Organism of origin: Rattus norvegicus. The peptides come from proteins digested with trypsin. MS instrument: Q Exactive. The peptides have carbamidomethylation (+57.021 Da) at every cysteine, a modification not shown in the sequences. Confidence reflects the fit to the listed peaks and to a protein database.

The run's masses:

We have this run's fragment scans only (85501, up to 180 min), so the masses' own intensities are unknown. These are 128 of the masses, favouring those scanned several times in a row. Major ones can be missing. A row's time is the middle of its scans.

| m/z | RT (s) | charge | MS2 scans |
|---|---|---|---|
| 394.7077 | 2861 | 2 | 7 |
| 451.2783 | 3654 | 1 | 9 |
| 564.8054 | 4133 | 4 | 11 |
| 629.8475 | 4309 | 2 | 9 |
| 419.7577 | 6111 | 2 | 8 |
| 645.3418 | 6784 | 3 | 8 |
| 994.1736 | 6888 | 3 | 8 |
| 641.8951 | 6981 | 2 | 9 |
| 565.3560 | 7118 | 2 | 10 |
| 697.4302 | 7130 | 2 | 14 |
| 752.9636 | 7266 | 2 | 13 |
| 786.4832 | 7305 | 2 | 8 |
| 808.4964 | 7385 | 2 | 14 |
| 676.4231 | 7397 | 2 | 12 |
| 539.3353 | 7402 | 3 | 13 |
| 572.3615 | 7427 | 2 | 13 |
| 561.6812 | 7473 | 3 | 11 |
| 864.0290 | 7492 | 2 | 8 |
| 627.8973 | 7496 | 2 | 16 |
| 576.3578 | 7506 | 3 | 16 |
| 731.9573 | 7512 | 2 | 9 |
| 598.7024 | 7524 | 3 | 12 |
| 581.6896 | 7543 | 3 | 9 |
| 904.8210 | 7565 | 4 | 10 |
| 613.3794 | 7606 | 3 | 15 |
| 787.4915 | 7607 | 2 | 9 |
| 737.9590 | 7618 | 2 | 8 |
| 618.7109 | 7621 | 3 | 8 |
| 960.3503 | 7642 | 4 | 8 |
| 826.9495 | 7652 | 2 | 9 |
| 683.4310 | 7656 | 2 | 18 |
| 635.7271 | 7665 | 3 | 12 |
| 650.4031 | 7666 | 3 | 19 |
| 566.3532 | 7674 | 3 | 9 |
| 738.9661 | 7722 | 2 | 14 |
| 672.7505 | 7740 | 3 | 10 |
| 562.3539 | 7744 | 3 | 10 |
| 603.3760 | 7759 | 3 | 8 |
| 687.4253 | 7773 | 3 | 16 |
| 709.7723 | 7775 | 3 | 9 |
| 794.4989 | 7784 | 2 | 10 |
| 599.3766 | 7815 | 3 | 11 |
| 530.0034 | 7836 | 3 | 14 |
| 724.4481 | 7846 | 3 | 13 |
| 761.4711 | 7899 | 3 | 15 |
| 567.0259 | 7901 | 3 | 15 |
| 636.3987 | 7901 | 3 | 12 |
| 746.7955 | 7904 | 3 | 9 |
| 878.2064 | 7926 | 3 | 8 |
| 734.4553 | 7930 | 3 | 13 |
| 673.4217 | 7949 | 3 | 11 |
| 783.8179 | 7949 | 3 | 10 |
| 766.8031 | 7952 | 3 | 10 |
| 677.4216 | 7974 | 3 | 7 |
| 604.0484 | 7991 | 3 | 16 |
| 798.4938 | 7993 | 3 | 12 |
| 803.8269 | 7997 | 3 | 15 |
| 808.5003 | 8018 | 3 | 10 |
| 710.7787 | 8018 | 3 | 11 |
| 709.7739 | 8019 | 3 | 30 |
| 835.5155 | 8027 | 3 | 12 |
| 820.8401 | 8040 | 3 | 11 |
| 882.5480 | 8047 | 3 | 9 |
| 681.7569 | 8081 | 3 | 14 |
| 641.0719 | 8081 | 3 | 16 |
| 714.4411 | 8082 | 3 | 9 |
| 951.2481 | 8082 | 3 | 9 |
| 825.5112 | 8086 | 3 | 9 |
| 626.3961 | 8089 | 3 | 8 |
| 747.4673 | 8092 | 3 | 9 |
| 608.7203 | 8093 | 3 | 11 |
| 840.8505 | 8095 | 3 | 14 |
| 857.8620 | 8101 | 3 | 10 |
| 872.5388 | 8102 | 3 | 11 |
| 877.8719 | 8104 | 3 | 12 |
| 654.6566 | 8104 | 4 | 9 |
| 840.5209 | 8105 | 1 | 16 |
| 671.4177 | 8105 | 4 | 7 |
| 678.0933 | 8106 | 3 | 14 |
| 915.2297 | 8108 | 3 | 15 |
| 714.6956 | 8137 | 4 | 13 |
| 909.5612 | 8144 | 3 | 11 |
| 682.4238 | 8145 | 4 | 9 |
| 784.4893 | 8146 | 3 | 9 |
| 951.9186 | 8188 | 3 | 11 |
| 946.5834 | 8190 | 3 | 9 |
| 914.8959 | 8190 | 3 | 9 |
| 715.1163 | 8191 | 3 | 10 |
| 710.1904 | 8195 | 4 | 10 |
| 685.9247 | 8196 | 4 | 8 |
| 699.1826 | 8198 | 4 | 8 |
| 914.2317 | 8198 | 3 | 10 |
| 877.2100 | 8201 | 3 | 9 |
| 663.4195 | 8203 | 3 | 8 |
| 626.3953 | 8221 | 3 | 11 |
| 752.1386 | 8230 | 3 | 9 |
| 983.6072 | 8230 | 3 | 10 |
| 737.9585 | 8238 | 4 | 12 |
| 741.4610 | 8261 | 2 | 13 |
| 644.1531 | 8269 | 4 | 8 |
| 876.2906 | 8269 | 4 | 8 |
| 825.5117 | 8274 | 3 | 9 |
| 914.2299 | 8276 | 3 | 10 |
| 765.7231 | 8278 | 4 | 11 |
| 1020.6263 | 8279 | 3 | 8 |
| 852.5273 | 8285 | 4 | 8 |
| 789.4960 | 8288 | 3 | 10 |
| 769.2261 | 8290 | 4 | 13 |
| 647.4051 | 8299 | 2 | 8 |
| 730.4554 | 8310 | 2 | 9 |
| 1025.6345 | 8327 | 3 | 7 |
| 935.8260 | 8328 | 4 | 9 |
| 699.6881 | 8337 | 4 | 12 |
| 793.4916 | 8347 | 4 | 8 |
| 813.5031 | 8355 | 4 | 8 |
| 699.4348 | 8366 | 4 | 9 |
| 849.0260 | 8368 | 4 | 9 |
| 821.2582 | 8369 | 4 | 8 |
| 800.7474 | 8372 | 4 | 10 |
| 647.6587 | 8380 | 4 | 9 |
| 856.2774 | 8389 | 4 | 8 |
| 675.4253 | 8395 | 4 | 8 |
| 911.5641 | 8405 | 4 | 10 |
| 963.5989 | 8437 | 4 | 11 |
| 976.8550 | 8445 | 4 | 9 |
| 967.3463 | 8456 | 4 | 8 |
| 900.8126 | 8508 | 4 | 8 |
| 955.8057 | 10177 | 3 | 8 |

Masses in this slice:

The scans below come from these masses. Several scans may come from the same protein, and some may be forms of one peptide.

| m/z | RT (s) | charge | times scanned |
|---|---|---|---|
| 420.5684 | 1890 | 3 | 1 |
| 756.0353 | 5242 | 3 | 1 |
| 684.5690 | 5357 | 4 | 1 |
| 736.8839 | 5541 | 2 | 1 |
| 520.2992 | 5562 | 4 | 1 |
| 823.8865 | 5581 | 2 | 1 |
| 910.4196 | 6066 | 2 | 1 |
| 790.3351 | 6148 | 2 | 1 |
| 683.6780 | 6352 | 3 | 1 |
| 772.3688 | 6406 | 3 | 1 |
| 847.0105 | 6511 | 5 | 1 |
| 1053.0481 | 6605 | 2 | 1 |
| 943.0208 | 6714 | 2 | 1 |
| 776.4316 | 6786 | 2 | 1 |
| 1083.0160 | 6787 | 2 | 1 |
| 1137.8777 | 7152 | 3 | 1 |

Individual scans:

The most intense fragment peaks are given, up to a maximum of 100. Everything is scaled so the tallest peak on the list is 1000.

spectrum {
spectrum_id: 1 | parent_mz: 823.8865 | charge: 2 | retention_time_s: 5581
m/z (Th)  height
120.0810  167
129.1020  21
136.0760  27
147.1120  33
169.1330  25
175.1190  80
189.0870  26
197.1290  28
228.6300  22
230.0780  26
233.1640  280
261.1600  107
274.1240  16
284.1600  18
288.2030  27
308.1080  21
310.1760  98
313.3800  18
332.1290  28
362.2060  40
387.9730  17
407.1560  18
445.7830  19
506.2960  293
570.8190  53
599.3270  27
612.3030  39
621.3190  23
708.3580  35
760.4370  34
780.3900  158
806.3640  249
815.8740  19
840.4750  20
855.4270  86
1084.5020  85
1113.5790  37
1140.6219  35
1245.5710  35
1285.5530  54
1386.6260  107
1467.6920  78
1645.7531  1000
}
Ions assigned: 147.11 = y(1)+ +K, 310.18 = y(2)+ +Y, 506.30 = y(4)+ +PV, 621.32 = y(5)+ +D, 708.36 = y(6)+ +S, 855.43 = y(7)+ +F, 1084.50 = y(10)+ +GGD, 1285.55 = y(12)+ +SN, 1386.63 = y(13)+ +T, 261.16 = b(2)+ +FI, 362.21 = b(3)+ +T, 129.10 = y(1)-H2O+, 233.16 = a(2)+, 230.08 = int(GGD), 407.16 = int(GDFS), 120.08 = imm. F, 136.08 = imm. Y
Possible identities:
* FITSNGGDFSDPVYK (confidence 99%)

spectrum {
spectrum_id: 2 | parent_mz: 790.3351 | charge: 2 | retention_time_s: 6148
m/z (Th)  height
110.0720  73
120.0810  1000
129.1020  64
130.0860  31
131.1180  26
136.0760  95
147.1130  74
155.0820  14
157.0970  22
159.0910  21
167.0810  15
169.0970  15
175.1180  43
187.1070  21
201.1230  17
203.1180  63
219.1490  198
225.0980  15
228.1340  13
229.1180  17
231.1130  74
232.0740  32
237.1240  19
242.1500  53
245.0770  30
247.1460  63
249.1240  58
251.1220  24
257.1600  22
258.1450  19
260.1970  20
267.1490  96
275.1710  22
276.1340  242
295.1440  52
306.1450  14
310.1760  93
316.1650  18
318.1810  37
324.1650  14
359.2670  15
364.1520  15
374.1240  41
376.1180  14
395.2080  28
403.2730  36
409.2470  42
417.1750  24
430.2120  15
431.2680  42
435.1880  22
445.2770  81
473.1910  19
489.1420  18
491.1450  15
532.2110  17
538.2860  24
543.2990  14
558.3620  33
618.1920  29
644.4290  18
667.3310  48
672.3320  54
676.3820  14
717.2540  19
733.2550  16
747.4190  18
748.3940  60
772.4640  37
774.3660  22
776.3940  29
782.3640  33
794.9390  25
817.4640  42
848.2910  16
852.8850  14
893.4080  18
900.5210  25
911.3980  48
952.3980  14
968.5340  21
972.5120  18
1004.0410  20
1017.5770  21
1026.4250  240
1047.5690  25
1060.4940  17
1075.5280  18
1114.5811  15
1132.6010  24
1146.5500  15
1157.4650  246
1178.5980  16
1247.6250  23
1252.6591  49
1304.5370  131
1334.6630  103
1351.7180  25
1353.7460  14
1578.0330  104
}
Ions assigned: 147.11 = y(1)+ +K, 310.18 = y(2)+ +Y, 409.25 = y(3)+ +V, 538.29 = y(4)+ +E, 667.33 = y(5)+ +E, 782.36 = y(6)+ +D, 911.40 = y(7)+ +E, 1026.43 = y(8)+ +D, 1157.47 = y(9)+ +M, 1304.54 = y(10)+ +F, 276.13 = b(3)+ +GAF, 129.10 = y(1)-H2O+, 130.09 = y(1)-NH3+, 201.12 = int(EV-CO), 229.12 = int(EV), 245.08 = int(DE), 267.15 = int(FF-CO), 295.14 = int(FF), 376.12 = int(MDE), 473.19 = int(DEEV), 491.15 = int(MDED), 120.08 = imm. F, 136.08 = imm. Y
Possible identities:
* GAFFMDEDEEVYK (confidence 99%)
Likely interfering peptide: FESAFLSHVVSQHQSLLGNIR, charge 3, m/z 790.42; its peaks: 175.12 = y(1)+, 364.15 = b(3)+, 435.19 = b(4)+, 772.46 = y(7)+, 900.52 = y(8)+

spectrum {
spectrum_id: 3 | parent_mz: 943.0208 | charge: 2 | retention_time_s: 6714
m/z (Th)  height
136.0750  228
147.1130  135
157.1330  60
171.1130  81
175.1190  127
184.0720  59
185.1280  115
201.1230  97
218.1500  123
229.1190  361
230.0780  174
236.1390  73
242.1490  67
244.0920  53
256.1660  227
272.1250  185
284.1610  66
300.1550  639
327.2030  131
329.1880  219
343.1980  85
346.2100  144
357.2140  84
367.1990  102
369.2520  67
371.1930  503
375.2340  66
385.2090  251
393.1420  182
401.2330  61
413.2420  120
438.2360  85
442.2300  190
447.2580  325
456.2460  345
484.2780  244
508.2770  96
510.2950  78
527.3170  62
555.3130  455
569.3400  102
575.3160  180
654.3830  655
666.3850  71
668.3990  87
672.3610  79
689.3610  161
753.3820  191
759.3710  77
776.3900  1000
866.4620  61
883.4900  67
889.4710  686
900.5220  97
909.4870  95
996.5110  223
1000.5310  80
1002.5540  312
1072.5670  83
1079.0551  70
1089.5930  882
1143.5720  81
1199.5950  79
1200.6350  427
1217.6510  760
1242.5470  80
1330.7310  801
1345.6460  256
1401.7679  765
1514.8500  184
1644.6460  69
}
Ions assigned: 147.11 = y(1)+ +K, 218.15 = y(2)+ +A, 346.21 = y(3)+ +Q, 447.26 = y(4)+ +T, 575.32 = y(5)+ +Q, 689.36 = y(6)+ +N, 776.39 = y(7)+ +S, 889.47 = y(8)+ +I, 1002.55 = y(9)+ +L, 1089.59 = y(10)+ +S, 1217.65 = y(11)+ +Q, 1330.73 = y(12)+ +L, 1401.77 = y(13)+ +A, 1514.85 = y(14)+ +L, 229.12 = b(2)+ +VE, 300.16 = b(3)+ +A, 371.19 = b(4)+ +A, 484.28 = b(5)+ +L, 555.31 = b(6)+ +A, 668.40 = b(7)+ +L, 883.49 = b(9)+ +QS, 759.37 = y(7)-NH3+, 1072.57 = y(10)-NH3+, 1200.64 = y(11)-NH3+, 866.46 = b(9)-NH3+, 201.12 = a(2)+, 343.20 = a(4)+, 527.32 = a(6)+, 157.13 = int(AL-CO), 185.13 = int(AL), 242.15 = int(LQ), 256.17 = int(AAL), 272.13 = int(EAA), 327.20 = int(AALA), 369.25 = int(ALAL), 385.21 = int(EAAL)
Possible identities:
* VEAALALQSLISNQTQAK (confidence 99%)

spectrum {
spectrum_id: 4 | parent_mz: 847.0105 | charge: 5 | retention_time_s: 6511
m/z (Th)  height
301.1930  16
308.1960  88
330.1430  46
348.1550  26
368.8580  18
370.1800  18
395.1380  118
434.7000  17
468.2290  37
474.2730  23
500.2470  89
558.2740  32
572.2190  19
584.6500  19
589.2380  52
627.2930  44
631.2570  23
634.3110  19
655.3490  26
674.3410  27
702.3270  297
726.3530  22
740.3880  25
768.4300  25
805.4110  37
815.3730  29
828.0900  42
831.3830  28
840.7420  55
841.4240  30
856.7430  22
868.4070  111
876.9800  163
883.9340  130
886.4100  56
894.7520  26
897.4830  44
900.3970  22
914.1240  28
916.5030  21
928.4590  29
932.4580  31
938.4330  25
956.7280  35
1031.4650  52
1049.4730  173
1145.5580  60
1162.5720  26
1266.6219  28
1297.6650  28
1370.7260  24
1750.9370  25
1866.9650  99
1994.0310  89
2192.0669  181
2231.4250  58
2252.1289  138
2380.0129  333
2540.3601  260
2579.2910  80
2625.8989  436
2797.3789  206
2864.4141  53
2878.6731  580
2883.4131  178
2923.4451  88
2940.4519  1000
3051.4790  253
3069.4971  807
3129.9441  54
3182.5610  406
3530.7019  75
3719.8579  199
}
Ions assigned: 916.50 = y(7)+, 1750.94 = y(14)+, 1994.03 = y(16)+ +KD, 2252.13 = y(18)+ +EE, 2579.29 = y(21)+ +VVE, 2883.41 = y(24)+ +SGC, 2940.45 = y(25)+ +G, 3069.50 = y(26)+ +E, 3182.56 = y(27)+ +L, 395.14 = b(3)+ +YAC, 589.24 = b(5)+ +PP, 702.33 = b(6)+ +L, 886.41 = b(8)+ +PS, 1049.47 = b(9)+ +Y, 1162.57 = b(10)+ +L, 2923.45 = y(25)-NH3+, 3051.48 = y(26)-H2O+, 868.41 = b(8)-H2O+, 1031.47 = b(9)-H2O+, 308.20 = int(PPL), 330.14 = int(PSY-H2O), 348.16 = int(PSY), 468.23 = int(CPPL)
Possible identities:
* YACPPLPSYLEGSGCVVEEEKDPQRPLQDVCFHLLK (confidence 90%)

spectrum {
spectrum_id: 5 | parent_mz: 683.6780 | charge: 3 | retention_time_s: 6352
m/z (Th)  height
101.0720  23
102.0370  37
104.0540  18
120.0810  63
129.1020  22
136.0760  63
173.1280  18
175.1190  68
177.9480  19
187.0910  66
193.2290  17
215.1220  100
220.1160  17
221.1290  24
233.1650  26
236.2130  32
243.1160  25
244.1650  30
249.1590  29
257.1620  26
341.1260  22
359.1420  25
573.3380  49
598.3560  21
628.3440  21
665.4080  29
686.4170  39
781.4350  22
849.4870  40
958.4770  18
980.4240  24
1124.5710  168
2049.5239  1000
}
Ions assigned: none
Possible identities: unassigned

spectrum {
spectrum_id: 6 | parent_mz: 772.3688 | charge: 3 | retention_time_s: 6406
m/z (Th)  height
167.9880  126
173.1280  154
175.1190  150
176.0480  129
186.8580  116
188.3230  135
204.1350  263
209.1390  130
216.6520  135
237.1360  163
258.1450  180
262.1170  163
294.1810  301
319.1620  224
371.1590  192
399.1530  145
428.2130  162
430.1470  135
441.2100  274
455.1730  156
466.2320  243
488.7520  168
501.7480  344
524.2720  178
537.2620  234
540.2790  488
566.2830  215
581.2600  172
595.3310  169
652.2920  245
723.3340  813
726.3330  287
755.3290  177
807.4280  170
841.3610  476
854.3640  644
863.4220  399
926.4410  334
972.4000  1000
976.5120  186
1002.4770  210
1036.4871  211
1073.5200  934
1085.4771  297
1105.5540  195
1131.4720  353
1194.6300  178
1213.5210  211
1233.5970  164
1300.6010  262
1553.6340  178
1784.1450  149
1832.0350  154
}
Ions assigned: none
Possible identities: no peptide assigned
Seems to contain ions of: FPNRLNMEAINYMAADGDFK, charge 3, m/z 773.03; its peaks: 294.18 = y(2)+, 466.23 = y(4)+, 581.26 = y(5)+, 652.29 = y(6)+, 723.33 = y(7)+, 1002.48 = b(8)+, 1073.52 = b(9)+, 1131.47 = y(10)+

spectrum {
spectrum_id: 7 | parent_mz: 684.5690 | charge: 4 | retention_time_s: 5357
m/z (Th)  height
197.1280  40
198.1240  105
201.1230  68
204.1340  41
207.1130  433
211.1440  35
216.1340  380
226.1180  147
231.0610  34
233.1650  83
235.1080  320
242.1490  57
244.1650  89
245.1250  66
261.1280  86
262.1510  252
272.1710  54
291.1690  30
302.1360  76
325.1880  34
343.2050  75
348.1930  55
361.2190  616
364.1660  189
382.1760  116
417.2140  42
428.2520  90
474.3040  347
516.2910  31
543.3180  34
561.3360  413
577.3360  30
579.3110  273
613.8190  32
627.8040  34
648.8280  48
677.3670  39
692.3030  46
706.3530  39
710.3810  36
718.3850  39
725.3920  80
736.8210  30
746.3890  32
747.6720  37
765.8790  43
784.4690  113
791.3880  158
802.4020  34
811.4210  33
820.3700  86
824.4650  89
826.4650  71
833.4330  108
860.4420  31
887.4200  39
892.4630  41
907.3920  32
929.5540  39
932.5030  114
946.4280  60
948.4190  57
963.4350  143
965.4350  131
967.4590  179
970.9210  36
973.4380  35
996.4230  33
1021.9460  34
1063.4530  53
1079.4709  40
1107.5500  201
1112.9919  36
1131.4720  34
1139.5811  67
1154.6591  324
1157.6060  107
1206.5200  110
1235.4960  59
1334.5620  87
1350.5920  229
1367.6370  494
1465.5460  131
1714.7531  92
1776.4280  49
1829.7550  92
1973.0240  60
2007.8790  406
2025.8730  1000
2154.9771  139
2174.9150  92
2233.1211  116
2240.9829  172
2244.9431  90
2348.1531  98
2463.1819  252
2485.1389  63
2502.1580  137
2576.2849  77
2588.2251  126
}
Ions assigned: 262.15 = y(2)+ +SR, 361.22 = y(3)+ +V, 474.30 = y(4)+ +L, 561.34 = y(5)+ +S, 791.39 = y(7)+ +DD, 963.44 = y(9)+ +GD, 1206.52 = y(11)+ +QD, 1829.76 = y(16)+, 2025.87 = y(18)+ +PV, 2240.98 = y(20)+ +SK, 747.67 = y(20)+++, 235.11 = b(2)+ +FS, 382.18 = b(3)+ +F, 710.38 = b(6)+ +LSK, 2174.92 = b(19)+, 1131.47 = b(20)++ +S, 245.13 = y(2)-NH3+, 343.21 = y(3)-H2O+, 543.32 = y(5)-H2O+, 2007.88 = y(18)-H2O+, 364.17 = b(3)-H2O+, 1021.95 = b(18)-NH3++, 2244.94 = b(20)-NH3+, 207.11 = a(2)+, 197.13 = int(PV), 198.12 = int(SK-H2O), 201.12 = int(LS), 216.13 = int(SK), 231.06 = int(DD), 348.19 = int(SFL), 692.30 = int(PVDENH)
Possible identities:
* FSFLSKPVDENHQQDGDDDSLVSR (confidence 99%)

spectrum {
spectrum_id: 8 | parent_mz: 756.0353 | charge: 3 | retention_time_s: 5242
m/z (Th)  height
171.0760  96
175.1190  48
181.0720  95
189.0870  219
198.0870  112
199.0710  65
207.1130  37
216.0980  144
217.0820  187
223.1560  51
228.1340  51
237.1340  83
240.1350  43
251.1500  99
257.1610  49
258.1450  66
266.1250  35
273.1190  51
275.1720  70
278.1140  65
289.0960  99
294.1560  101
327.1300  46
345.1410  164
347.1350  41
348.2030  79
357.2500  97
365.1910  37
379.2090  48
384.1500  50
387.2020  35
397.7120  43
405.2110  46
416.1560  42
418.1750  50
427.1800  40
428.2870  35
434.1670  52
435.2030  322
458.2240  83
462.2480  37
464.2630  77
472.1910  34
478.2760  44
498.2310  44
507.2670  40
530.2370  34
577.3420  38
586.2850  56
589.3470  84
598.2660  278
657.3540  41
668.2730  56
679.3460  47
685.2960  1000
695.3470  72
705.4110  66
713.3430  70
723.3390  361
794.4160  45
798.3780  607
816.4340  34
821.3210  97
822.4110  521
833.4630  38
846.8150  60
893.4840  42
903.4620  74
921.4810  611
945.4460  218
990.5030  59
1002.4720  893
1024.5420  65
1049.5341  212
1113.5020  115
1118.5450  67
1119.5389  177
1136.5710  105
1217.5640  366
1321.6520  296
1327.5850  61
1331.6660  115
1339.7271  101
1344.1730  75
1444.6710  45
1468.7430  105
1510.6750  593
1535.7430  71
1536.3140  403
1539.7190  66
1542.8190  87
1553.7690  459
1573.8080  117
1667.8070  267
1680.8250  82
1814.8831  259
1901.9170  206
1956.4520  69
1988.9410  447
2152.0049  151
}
Ions assigned: 275.17 = y(2)+ +QK, 435.20 = y(3)+ +C, 598.27 = y(4)+ +Y, 685.30 = y(5)+ +S, 798.38 = y(6)+ +I, 945.45 = y(7)+ +F, 1002.47 = y(8)+ +G, 1217.56 = y(10)+ +SQ, 1680.83 = y(14)+, 217.08 = b(2)+ +SE, 345.14 = b(3)+ +Q, 458.22 = b(4)+ +L, 586.29 = b(5)+ +Q, 723.34 = b(6)+ +H, 822.41 = b(7)+ +V, 921.48 = b(8)+ +V, 1049.53 = b(9)+ +Q, 1136.57 = b(10)+ +S, 1321.65 = b(12)+ +QG, 257.16 = y(2)-H2O+, 258.15 = y(2)-NH3+, 418.18 = y(3)-NH3+, 668.27 = y(5)-NH3+, 1113.50 = y(9)-NH3+, 199.07 = b(2)-H2O+, 327.13 = b(3)-H2O+, 903.46 = b(8)-H2O+, 1119.54 = b(10)-NH3+, 1814.88 = b(16)-NH3+, 189.09 = a(2)+, 695.35 = a(6)+, 794.42 = a(7)+, 893.48 = a(8)+, 198.09 = int(QS-H2O), 216.10 = int(QS), 228.13 = int(VQ), 237.13 = int(HV), 266.13 = int(QH), 273.12 = int(SQG), 289.10 = int(CQ), 365.19 = int(QHV), 379.21 = int(LQH), 405.21 = int(GFIS), 464.26 = int(QHVV), 478.28 = int(LQHV), 507.27 = int(QLQH)
Possible identities:
* SEQLQHVVQSQGFISYCQK (confidence 99%)

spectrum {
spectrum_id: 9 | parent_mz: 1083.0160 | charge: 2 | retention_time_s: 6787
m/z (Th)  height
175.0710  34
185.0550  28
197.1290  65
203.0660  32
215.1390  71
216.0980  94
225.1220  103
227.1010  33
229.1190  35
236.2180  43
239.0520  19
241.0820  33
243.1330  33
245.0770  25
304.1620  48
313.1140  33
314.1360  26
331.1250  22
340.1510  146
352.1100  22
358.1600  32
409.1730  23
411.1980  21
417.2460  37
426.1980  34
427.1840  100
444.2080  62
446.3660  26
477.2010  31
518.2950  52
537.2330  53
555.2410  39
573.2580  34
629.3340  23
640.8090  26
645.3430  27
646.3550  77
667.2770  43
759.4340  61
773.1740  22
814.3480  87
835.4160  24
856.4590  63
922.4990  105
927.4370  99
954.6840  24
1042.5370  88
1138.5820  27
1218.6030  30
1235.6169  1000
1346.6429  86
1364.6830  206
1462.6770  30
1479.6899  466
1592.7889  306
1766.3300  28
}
Ions assigned: 304.16 = y(2)+ +ER, 417.25 = y(3)+ +L, 518.30 = y(4)+ +T, 646.36 = y(5)+ +Q, 759.43 = y(6)+ +I, 922.50 = y(7)+ +Y, 1138.58 = y(9)+ +SE, 1235.62 = y(10)+ +P, 1364.68 = y(11)+ +E, 1479.69 = y(12)+ +D, 1592.79 = y(13)+ +L, 243.13 = b(2)+ +EL, 358.16 = b(3)+ +D, 573.26 = b(5)+ +SQ, 629.33 = y(5)-NH3+, 1218.60 = y(10)-NH3+, 1346.64 = y(11)-H2O+, 1462.68 = y(12)-NH3+, 225.12 = b(2)-H2O+, 340.15 = b(3)-H2O+, 427.18 = b(4)-H2O+, 555.24 = b(5)-H2O+, 215.14 = a(2)+, 175.07 = int(DS-CO), 185.06 = int(DS-H2O), 203.07 = int(DS), 216.10 = int(SQ), 227.10 = int(EP), 229.12 = int(LD), 245.08 = int(DE), 313.11 = int(DSQ-H2O), 314.14 = int(EPS), 331.13 = int(DSQ), 444.21 = int(LDSQ), 477.20 = int(PSEY)
Possible identities:
* ELDSQLDEPSEYIQTLER (confidence 99%)

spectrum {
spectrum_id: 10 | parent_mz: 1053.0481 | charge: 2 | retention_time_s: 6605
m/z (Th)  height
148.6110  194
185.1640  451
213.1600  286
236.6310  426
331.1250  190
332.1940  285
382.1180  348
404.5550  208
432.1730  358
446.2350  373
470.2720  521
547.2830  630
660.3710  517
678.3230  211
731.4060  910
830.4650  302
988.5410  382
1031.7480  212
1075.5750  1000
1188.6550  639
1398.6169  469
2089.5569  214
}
Ions assigned: 332.19 = y(4)+, 446.24 = y(5)+ +N, 547.28 = y(6)+ +T, 660.37 = y(7)+ +L, 731.41 = y(8)+ +A, 830.47 = y(9)+ +V, 988.54 = y(11)+ +SA, 1075.58 = y(12)+ +S, 1188.66 = y(13)+ +L, 213.16 = b(2)+ +LV, 185.16 = a(2)+, 331.13 = int(TND), 432.17 = int(TTND)
Possible identities:
* LVTTNDCILSSAVALTNGAGK (confidence 99%)

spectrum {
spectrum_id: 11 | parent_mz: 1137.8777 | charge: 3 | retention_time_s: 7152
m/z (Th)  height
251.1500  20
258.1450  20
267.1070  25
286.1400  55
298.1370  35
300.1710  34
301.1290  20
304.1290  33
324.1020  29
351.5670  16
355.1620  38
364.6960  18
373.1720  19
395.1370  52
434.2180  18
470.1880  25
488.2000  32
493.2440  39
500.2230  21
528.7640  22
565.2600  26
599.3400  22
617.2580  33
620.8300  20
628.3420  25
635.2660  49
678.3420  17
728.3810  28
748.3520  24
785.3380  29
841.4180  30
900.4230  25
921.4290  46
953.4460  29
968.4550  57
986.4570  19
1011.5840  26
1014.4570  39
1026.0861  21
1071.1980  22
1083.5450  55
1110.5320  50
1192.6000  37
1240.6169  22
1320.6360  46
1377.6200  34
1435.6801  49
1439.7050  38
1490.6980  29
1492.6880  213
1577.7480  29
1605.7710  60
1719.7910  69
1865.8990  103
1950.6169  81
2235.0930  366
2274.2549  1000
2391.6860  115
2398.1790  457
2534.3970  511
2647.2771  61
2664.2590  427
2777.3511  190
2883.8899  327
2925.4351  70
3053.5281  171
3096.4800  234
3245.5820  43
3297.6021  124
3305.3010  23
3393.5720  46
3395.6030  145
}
Ions assigned: 599.34 = y(6)+, 300.17 = y(6)++, 728.38 = y(7)+ +E, 364.70 = y(7)++, 493.24 = y(10)++ +GAE, 528.76 = y(11)++ +A, 1240.62 = y(13)+ +LA, 620.83 = y(13)++, 841.42 = y(17)++, 1865.90 = y(19)+ +PS, 2235.09 = y(23)+, 2398.18 = y(24)+ +Y, 2664.26 = y(26)+ +EH, 2777.35 = y(27)+ +I, 3096.48 = y(30)+ +GDF, 373.17 = b(4)+, 488.20 = b(5)+ +D, 635.27 = b(6)+ +F, 748.35 = b(7)+ +I, 1014.46 = b(9)+ +EH, 1435.68 = b(28)++, 1492.69 = b(30)++ +GG, 968.46 = y(10)-NH3+, 1110.53 = y(12)-NH3+, 1577.75 = y(16)-NH3+, 953.45 = y(20)-NH3++, 2647.28 = y(26)-NH3+, 298.14 = b(3)-H2O+, 355.16 = b(4)-H2O+, 470.19 = b(5)-H2O+, 617.26 = b(6)-H2O+, 900.42 = b(17)-H2O++, 986.46 = a(9)+, 258.15 = int(SLG), 267.11 = int(EH), 286.14 = int(LGD), 301.13 = int(HY), 500.22 = int(HYAQ)
Possible identities:
* DSLGDFIEHYAQLGPSSPEQLAAGAEEGGGPRR (confidence 99%)

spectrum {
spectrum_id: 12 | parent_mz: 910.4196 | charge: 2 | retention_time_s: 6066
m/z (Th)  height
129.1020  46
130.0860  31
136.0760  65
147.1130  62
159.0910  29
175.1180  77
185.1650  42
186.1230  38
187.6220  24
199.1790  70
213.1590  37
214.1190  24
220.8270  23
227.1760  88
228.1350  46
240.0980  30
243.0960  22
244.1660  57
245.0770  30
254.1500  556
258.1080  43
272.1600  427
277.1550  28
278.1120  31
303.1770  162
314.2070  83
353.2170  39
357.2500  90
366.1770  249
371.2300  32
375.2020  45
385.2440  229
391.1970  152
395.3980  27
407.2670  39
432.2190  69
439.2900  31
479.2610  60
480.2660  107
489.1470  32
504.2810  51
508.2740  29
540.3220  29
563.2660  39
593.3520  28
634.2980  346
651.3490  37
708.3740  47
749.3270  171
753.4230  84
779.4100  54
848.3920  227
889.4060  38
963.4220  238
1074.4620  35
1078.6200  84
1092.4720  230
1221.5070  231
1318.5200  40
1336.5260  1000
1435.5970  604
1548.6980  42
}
Ions assigned: 175.12 = y(1)+ +R, 303.18 = y(2)+ +Q, 432.22 = y(3)+ +E, 563.27 = y(4)+ +M, 634.30 = y(5)+ +A, 749.33 = y(6)+ +D, 848.39 = y(7)+ +V, 963.42 = y(8)+ +D, 1092.47 = y(9)+ +E, 1221.51 = y(10)+ +E, 1336.53 = y(11)+ +D, 1435.60 = y(12)+ +V, 1548.70 = y(13)+ +L, 272.16 = b(3)+ +ASL, 385.24 = b(4)+ +L, 1074.46 = y(9)-H2O+, 1318.52 = y(11)-H2O+, 254.15 = b(3)-H2O+, 244.17 = a(3)+, 357.25 = a(4)+, 185.17 = int(LV-CO), 199.18 = int(LL-CO), 213.16 = int(LV), 227.18 = int(LL), 240.10 = int(EQ-H2O), 245.08 = int(DE), 258.11 = int(EQ), 314.21 = int(SLL), 489.15 = int(DEED)
Possible identities:
* ASLLVDEEDVDAMEQR (confidence 99%)

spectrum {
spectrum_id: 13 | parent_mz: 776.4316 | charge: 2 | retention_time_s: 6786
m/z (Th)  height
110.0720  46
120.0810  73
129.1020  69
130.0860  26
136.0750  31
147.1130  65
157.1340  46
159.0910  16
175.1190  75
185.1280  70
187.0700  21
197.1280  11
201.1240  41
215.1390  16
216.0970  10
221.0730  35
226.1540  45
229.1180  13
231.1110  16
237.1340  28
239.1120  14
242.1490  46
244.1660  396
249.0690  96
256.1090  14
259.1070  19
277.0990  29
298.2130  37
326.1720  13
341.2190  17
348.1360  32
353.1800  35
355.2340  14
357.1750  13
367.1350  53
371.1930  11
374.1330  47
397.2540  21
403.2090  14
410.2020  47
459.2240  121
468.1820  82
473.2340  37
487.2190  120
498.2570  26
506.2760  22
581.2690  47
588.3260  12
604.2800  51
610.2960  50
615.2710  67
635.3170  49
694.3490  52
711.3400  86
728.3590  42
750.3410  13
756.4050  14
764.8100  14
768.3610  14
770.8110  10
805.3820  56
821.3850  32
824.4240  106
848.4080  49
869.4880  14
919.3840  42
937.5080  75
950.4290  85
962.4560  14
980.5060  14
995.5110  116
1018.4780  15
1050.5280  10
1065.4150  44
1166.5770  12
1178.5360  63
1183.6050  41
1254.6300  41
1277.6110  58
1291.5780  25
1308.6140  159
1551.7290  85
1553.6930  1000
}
Ions assigned: 147.11 = y(1)+ +K, 397.25 = y(3)+ +HL, 756.41 = y(6)+ +MLD, 869.49 = y(7)+ +I, 1183.61 = y(10)+ +DAQ, 1254.63 = y(11)+ +A, 185.13 = b(2)+ +AL, 298.21 = b(3)+ +L, 129.10 = y(1)-H2O+, 130.09 = y(1)-NH3+, 980.51 = y(8)-NH3+, 1166.58 = y(10)-NH3+, 157.13 = a(2)+, 110.07 = imm. H
Possible identities:
* ALLADAQIMLDHLK (confidence 90%)

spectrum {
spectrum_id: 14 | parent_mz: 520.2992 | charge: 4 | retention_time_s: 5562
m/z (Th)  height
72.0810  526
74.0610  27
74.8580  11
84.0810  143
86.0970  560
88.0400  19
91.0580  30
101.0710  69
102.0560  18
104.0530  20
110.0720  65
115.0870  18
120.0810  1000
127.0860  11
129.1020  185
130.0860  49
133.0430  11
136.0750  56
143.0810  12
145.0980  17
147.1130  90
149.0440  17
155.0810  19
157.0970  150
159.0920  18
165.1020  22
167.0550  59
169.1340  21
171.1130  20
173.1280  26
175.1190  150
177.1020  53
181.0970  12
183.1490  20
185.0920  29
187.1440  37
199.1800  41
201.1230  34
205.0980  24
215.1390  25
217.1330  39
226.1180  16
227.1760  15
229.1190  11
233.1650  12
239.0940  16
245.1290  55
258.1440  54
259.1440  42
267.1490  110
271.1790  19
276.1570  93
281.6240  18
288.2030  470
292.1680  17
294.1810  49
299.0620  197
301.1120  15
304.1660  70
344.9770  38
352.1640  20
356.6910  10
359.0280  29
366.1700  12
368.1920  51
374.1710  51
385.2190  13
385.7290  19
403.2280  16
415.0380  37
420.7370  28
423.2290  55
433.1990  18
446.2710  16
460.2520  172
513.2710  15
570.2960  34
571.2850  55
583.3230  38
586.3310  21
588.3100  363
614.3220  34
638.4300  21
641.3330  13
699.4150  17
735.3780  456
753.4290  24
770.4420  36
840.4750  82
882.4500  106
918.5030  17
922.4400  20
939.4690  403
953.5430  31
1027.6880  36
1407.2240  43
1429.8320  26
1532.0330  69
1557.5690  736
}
Ions assigned: 175.12 = y(1)+ +R, 446.27 = y(4)+ +SIA, 583.32 = y(5)+ +H, 292.17 = y(5)++, 753.43 = y(7)+ +GL, 840.48 = y(8)+ +S, 420.74 = y(8)++, 953.54 = y(9)+ +I, 385.22 = b(3)+ +LRD, 513.27 = b(4)+ +Q, 614.32 = b(5)+ +T, 127.09 = b(2)-NH3++, 368.19 = b(3)-NH3+, 586.33 = a(5)+, 74.06 = imm. T, 86.10 = imm. L/I, 88.04 = imm. D, 101.07 = imm. Q, 110.07 = imm. H
Possible identities:
* LRDQTLSPTIISGLHSIAR (confidence 90%)
Likely interfering peptide: VGFFQGDIR, charge 2, m/z 519.77; its peaks: 157.10 = b(2)+, 288.20 = y(2)+, 304.17 = b(3)+, 403.23 = y(3)+, 460.25 = y(4)+, 588.31 = y(5)+, 735.38 = y(6)+, 939.47 = y(8)+

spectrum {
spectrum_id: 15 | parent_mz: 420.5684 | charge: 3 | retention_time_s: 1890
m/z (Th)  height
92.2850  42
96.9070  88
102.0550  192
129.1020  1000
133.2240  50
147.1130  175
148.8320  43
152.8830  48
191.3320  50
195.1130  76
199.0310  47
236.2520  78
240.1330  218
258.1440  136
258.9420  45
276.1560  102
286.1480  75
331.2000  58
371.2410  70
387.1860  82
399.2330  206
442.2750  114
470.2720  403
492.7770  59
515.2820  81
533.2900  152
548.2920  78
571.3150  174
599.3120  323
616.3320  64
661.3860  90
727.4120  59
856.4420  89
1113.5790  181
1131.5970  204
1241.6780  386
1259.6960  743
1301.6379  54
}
Ions assigned: none
Possible identities: unknown

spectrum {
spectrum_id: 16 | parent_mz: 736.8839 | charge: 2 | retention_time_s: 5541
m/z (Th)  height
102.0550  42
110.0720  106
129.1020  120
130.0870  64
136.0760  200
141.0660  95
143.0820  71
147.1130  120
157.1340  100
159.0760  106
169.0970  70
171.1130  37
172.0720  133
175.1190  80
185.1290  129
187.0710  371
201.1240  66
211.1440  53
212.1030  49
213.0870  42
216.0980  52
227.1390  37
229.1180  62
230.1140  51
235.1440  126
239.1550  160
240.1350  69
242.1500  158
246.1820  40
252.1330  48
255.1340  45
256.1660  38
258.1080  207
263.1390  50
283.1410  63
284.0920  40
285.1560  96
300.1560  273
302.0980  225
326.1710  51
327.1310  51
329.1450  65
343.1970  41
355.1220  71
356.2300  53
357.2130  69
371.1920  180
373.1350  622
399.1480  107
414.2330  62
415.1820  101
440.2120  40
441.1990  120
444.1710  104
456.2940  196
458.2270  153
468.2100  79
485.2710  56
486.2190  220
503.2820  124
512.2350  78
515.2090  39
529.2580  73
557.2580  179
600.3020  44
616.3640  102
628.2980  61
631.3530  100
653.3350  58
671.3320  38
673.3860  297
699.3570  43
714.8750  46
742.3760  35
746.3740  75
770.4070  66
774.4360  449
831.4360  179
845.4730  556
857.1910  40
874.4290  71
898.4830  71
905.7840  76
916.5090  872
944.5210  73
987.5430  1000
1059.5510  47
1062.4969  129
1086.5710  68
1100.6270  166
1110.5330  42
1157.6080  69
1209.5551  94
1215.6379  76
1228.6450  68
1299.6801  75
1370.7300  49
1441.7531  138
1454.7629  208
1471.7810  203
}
Ions assigned: 147.11 = y(1)+ +K, 246.18 = y(2)+ +V, 503.28 = y(4)+ +EQ, 616.36 = y(5)+ +L, 673.39 = y(6)+ +G, 774.44 = y(7)+ +T, 845.47 = y(8)+ +A, 916.51 = y(9)+ +A, 987.54 = y(10)+ +A, 1100.63 = y(11)+ +L, 187.07 = b(2)+ +AD, 258.11 = b(3)+ +A, 373.14 = b(4)+ +D, 486.22 = b(5)+ +L, 557.26 = b(6)+ +A, 628.30 = b(7)+ +A, 129.10 = y(1)-H2O+, 130.09 = y(1)-NH3+, 356.23 = y(3)-H2O+, 357.21 = y(3)-NH3+, 485.27 = y(4)-H2O+, 414.23 = y(8)-H2O++, 355.12 = b(4)-H2O+, 468.21 = b(5)-H2O+, 159.08 = a(2)+, 230.11 = a(3)+, 458.23 = a(5)+, 529.26 = a(6)+, 600.30 = a(7)+, 143.08 = int(AA), 157.13 = int(LA-CO), 171.11 = int(GL), 185.13 = int(LA), 201.12 = int(DL-CO), 229.12 = int(DL), 256.17 = int(LAA), 300.16 = int(ADL), 302.10 = int(DAD), 343.20 = int(ATGL), 371.19 = int(LEQ), 415.18 = int(DADL), 102.06 = imm. E
Possible identities:
* ADADLAAATGLEQVK (confidence 99%)

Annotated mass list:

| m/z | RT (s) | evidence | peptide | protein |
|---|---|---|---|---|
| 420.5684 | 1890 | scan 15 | unknown | - |
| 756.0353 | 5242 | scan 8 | SEQLQHVVQSQGFISYCQK | Sec31a |
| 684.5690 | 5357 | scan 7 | FSFLSKPVDENHQQDGDDDSLVSR | Nup98 |
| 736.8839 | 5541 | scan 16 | ADADLAAATGLEQVK | Custos |
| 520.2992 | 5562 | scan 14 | LRDQTLSPTIISGLHSIAR | Sec31a |
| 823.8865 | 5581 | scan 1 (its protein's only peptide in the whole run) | FITSNGGDFSDPVYK | Eri1 (rests on one peptide) |
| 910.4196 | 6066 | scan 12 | ASLLVDEEDVDAMEQR | Nup98 |
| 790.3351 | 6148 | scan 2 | GAFFMDEDEEVYK | Mfap1a |
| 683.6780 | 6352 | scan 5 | unknown | - |
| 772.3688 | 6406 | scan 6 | unknown | - |
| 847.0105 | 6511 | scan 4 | YACPPLPSYLEGSGCVVEEEKDPQRPLQDVCFHLLK | Nup98 |
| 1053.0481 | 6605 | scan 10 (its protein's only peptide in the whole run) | LVTTNDCILSSAVALTNGAGK | Ppp1r21 (rests on one peptide) |
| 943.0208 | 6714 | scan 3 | VEAALALQSLISNQTQAK | Ipo8 |
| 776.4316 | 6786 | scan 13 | ALLADAQIMLDHLK | Myo18a |
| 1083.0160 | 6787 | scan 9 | ELDSQLDEPSEYIQTLER | Nup98 |
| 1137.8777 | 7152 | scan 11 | DSLGDFIEHYAQLGPSSPEQLAAGAEEGGGPRR | Purb |

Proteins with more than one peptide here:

- Scans 4, 7, 9 and 12: 4 peptides of Nuclear pore complex protein Nup98-Nup96 (Nup98, P49793). These scans cover residues 634-657, 996-1011, 1284-1301 and 1461-1496 of its 1816 residues.
- Scans 8 and 14: 2 peptides of Protein transport protein Sec31A (Sec31a, Q9Z2Q1). These scans cover residues 441-459 and 1186-1204 of its 1249 residues.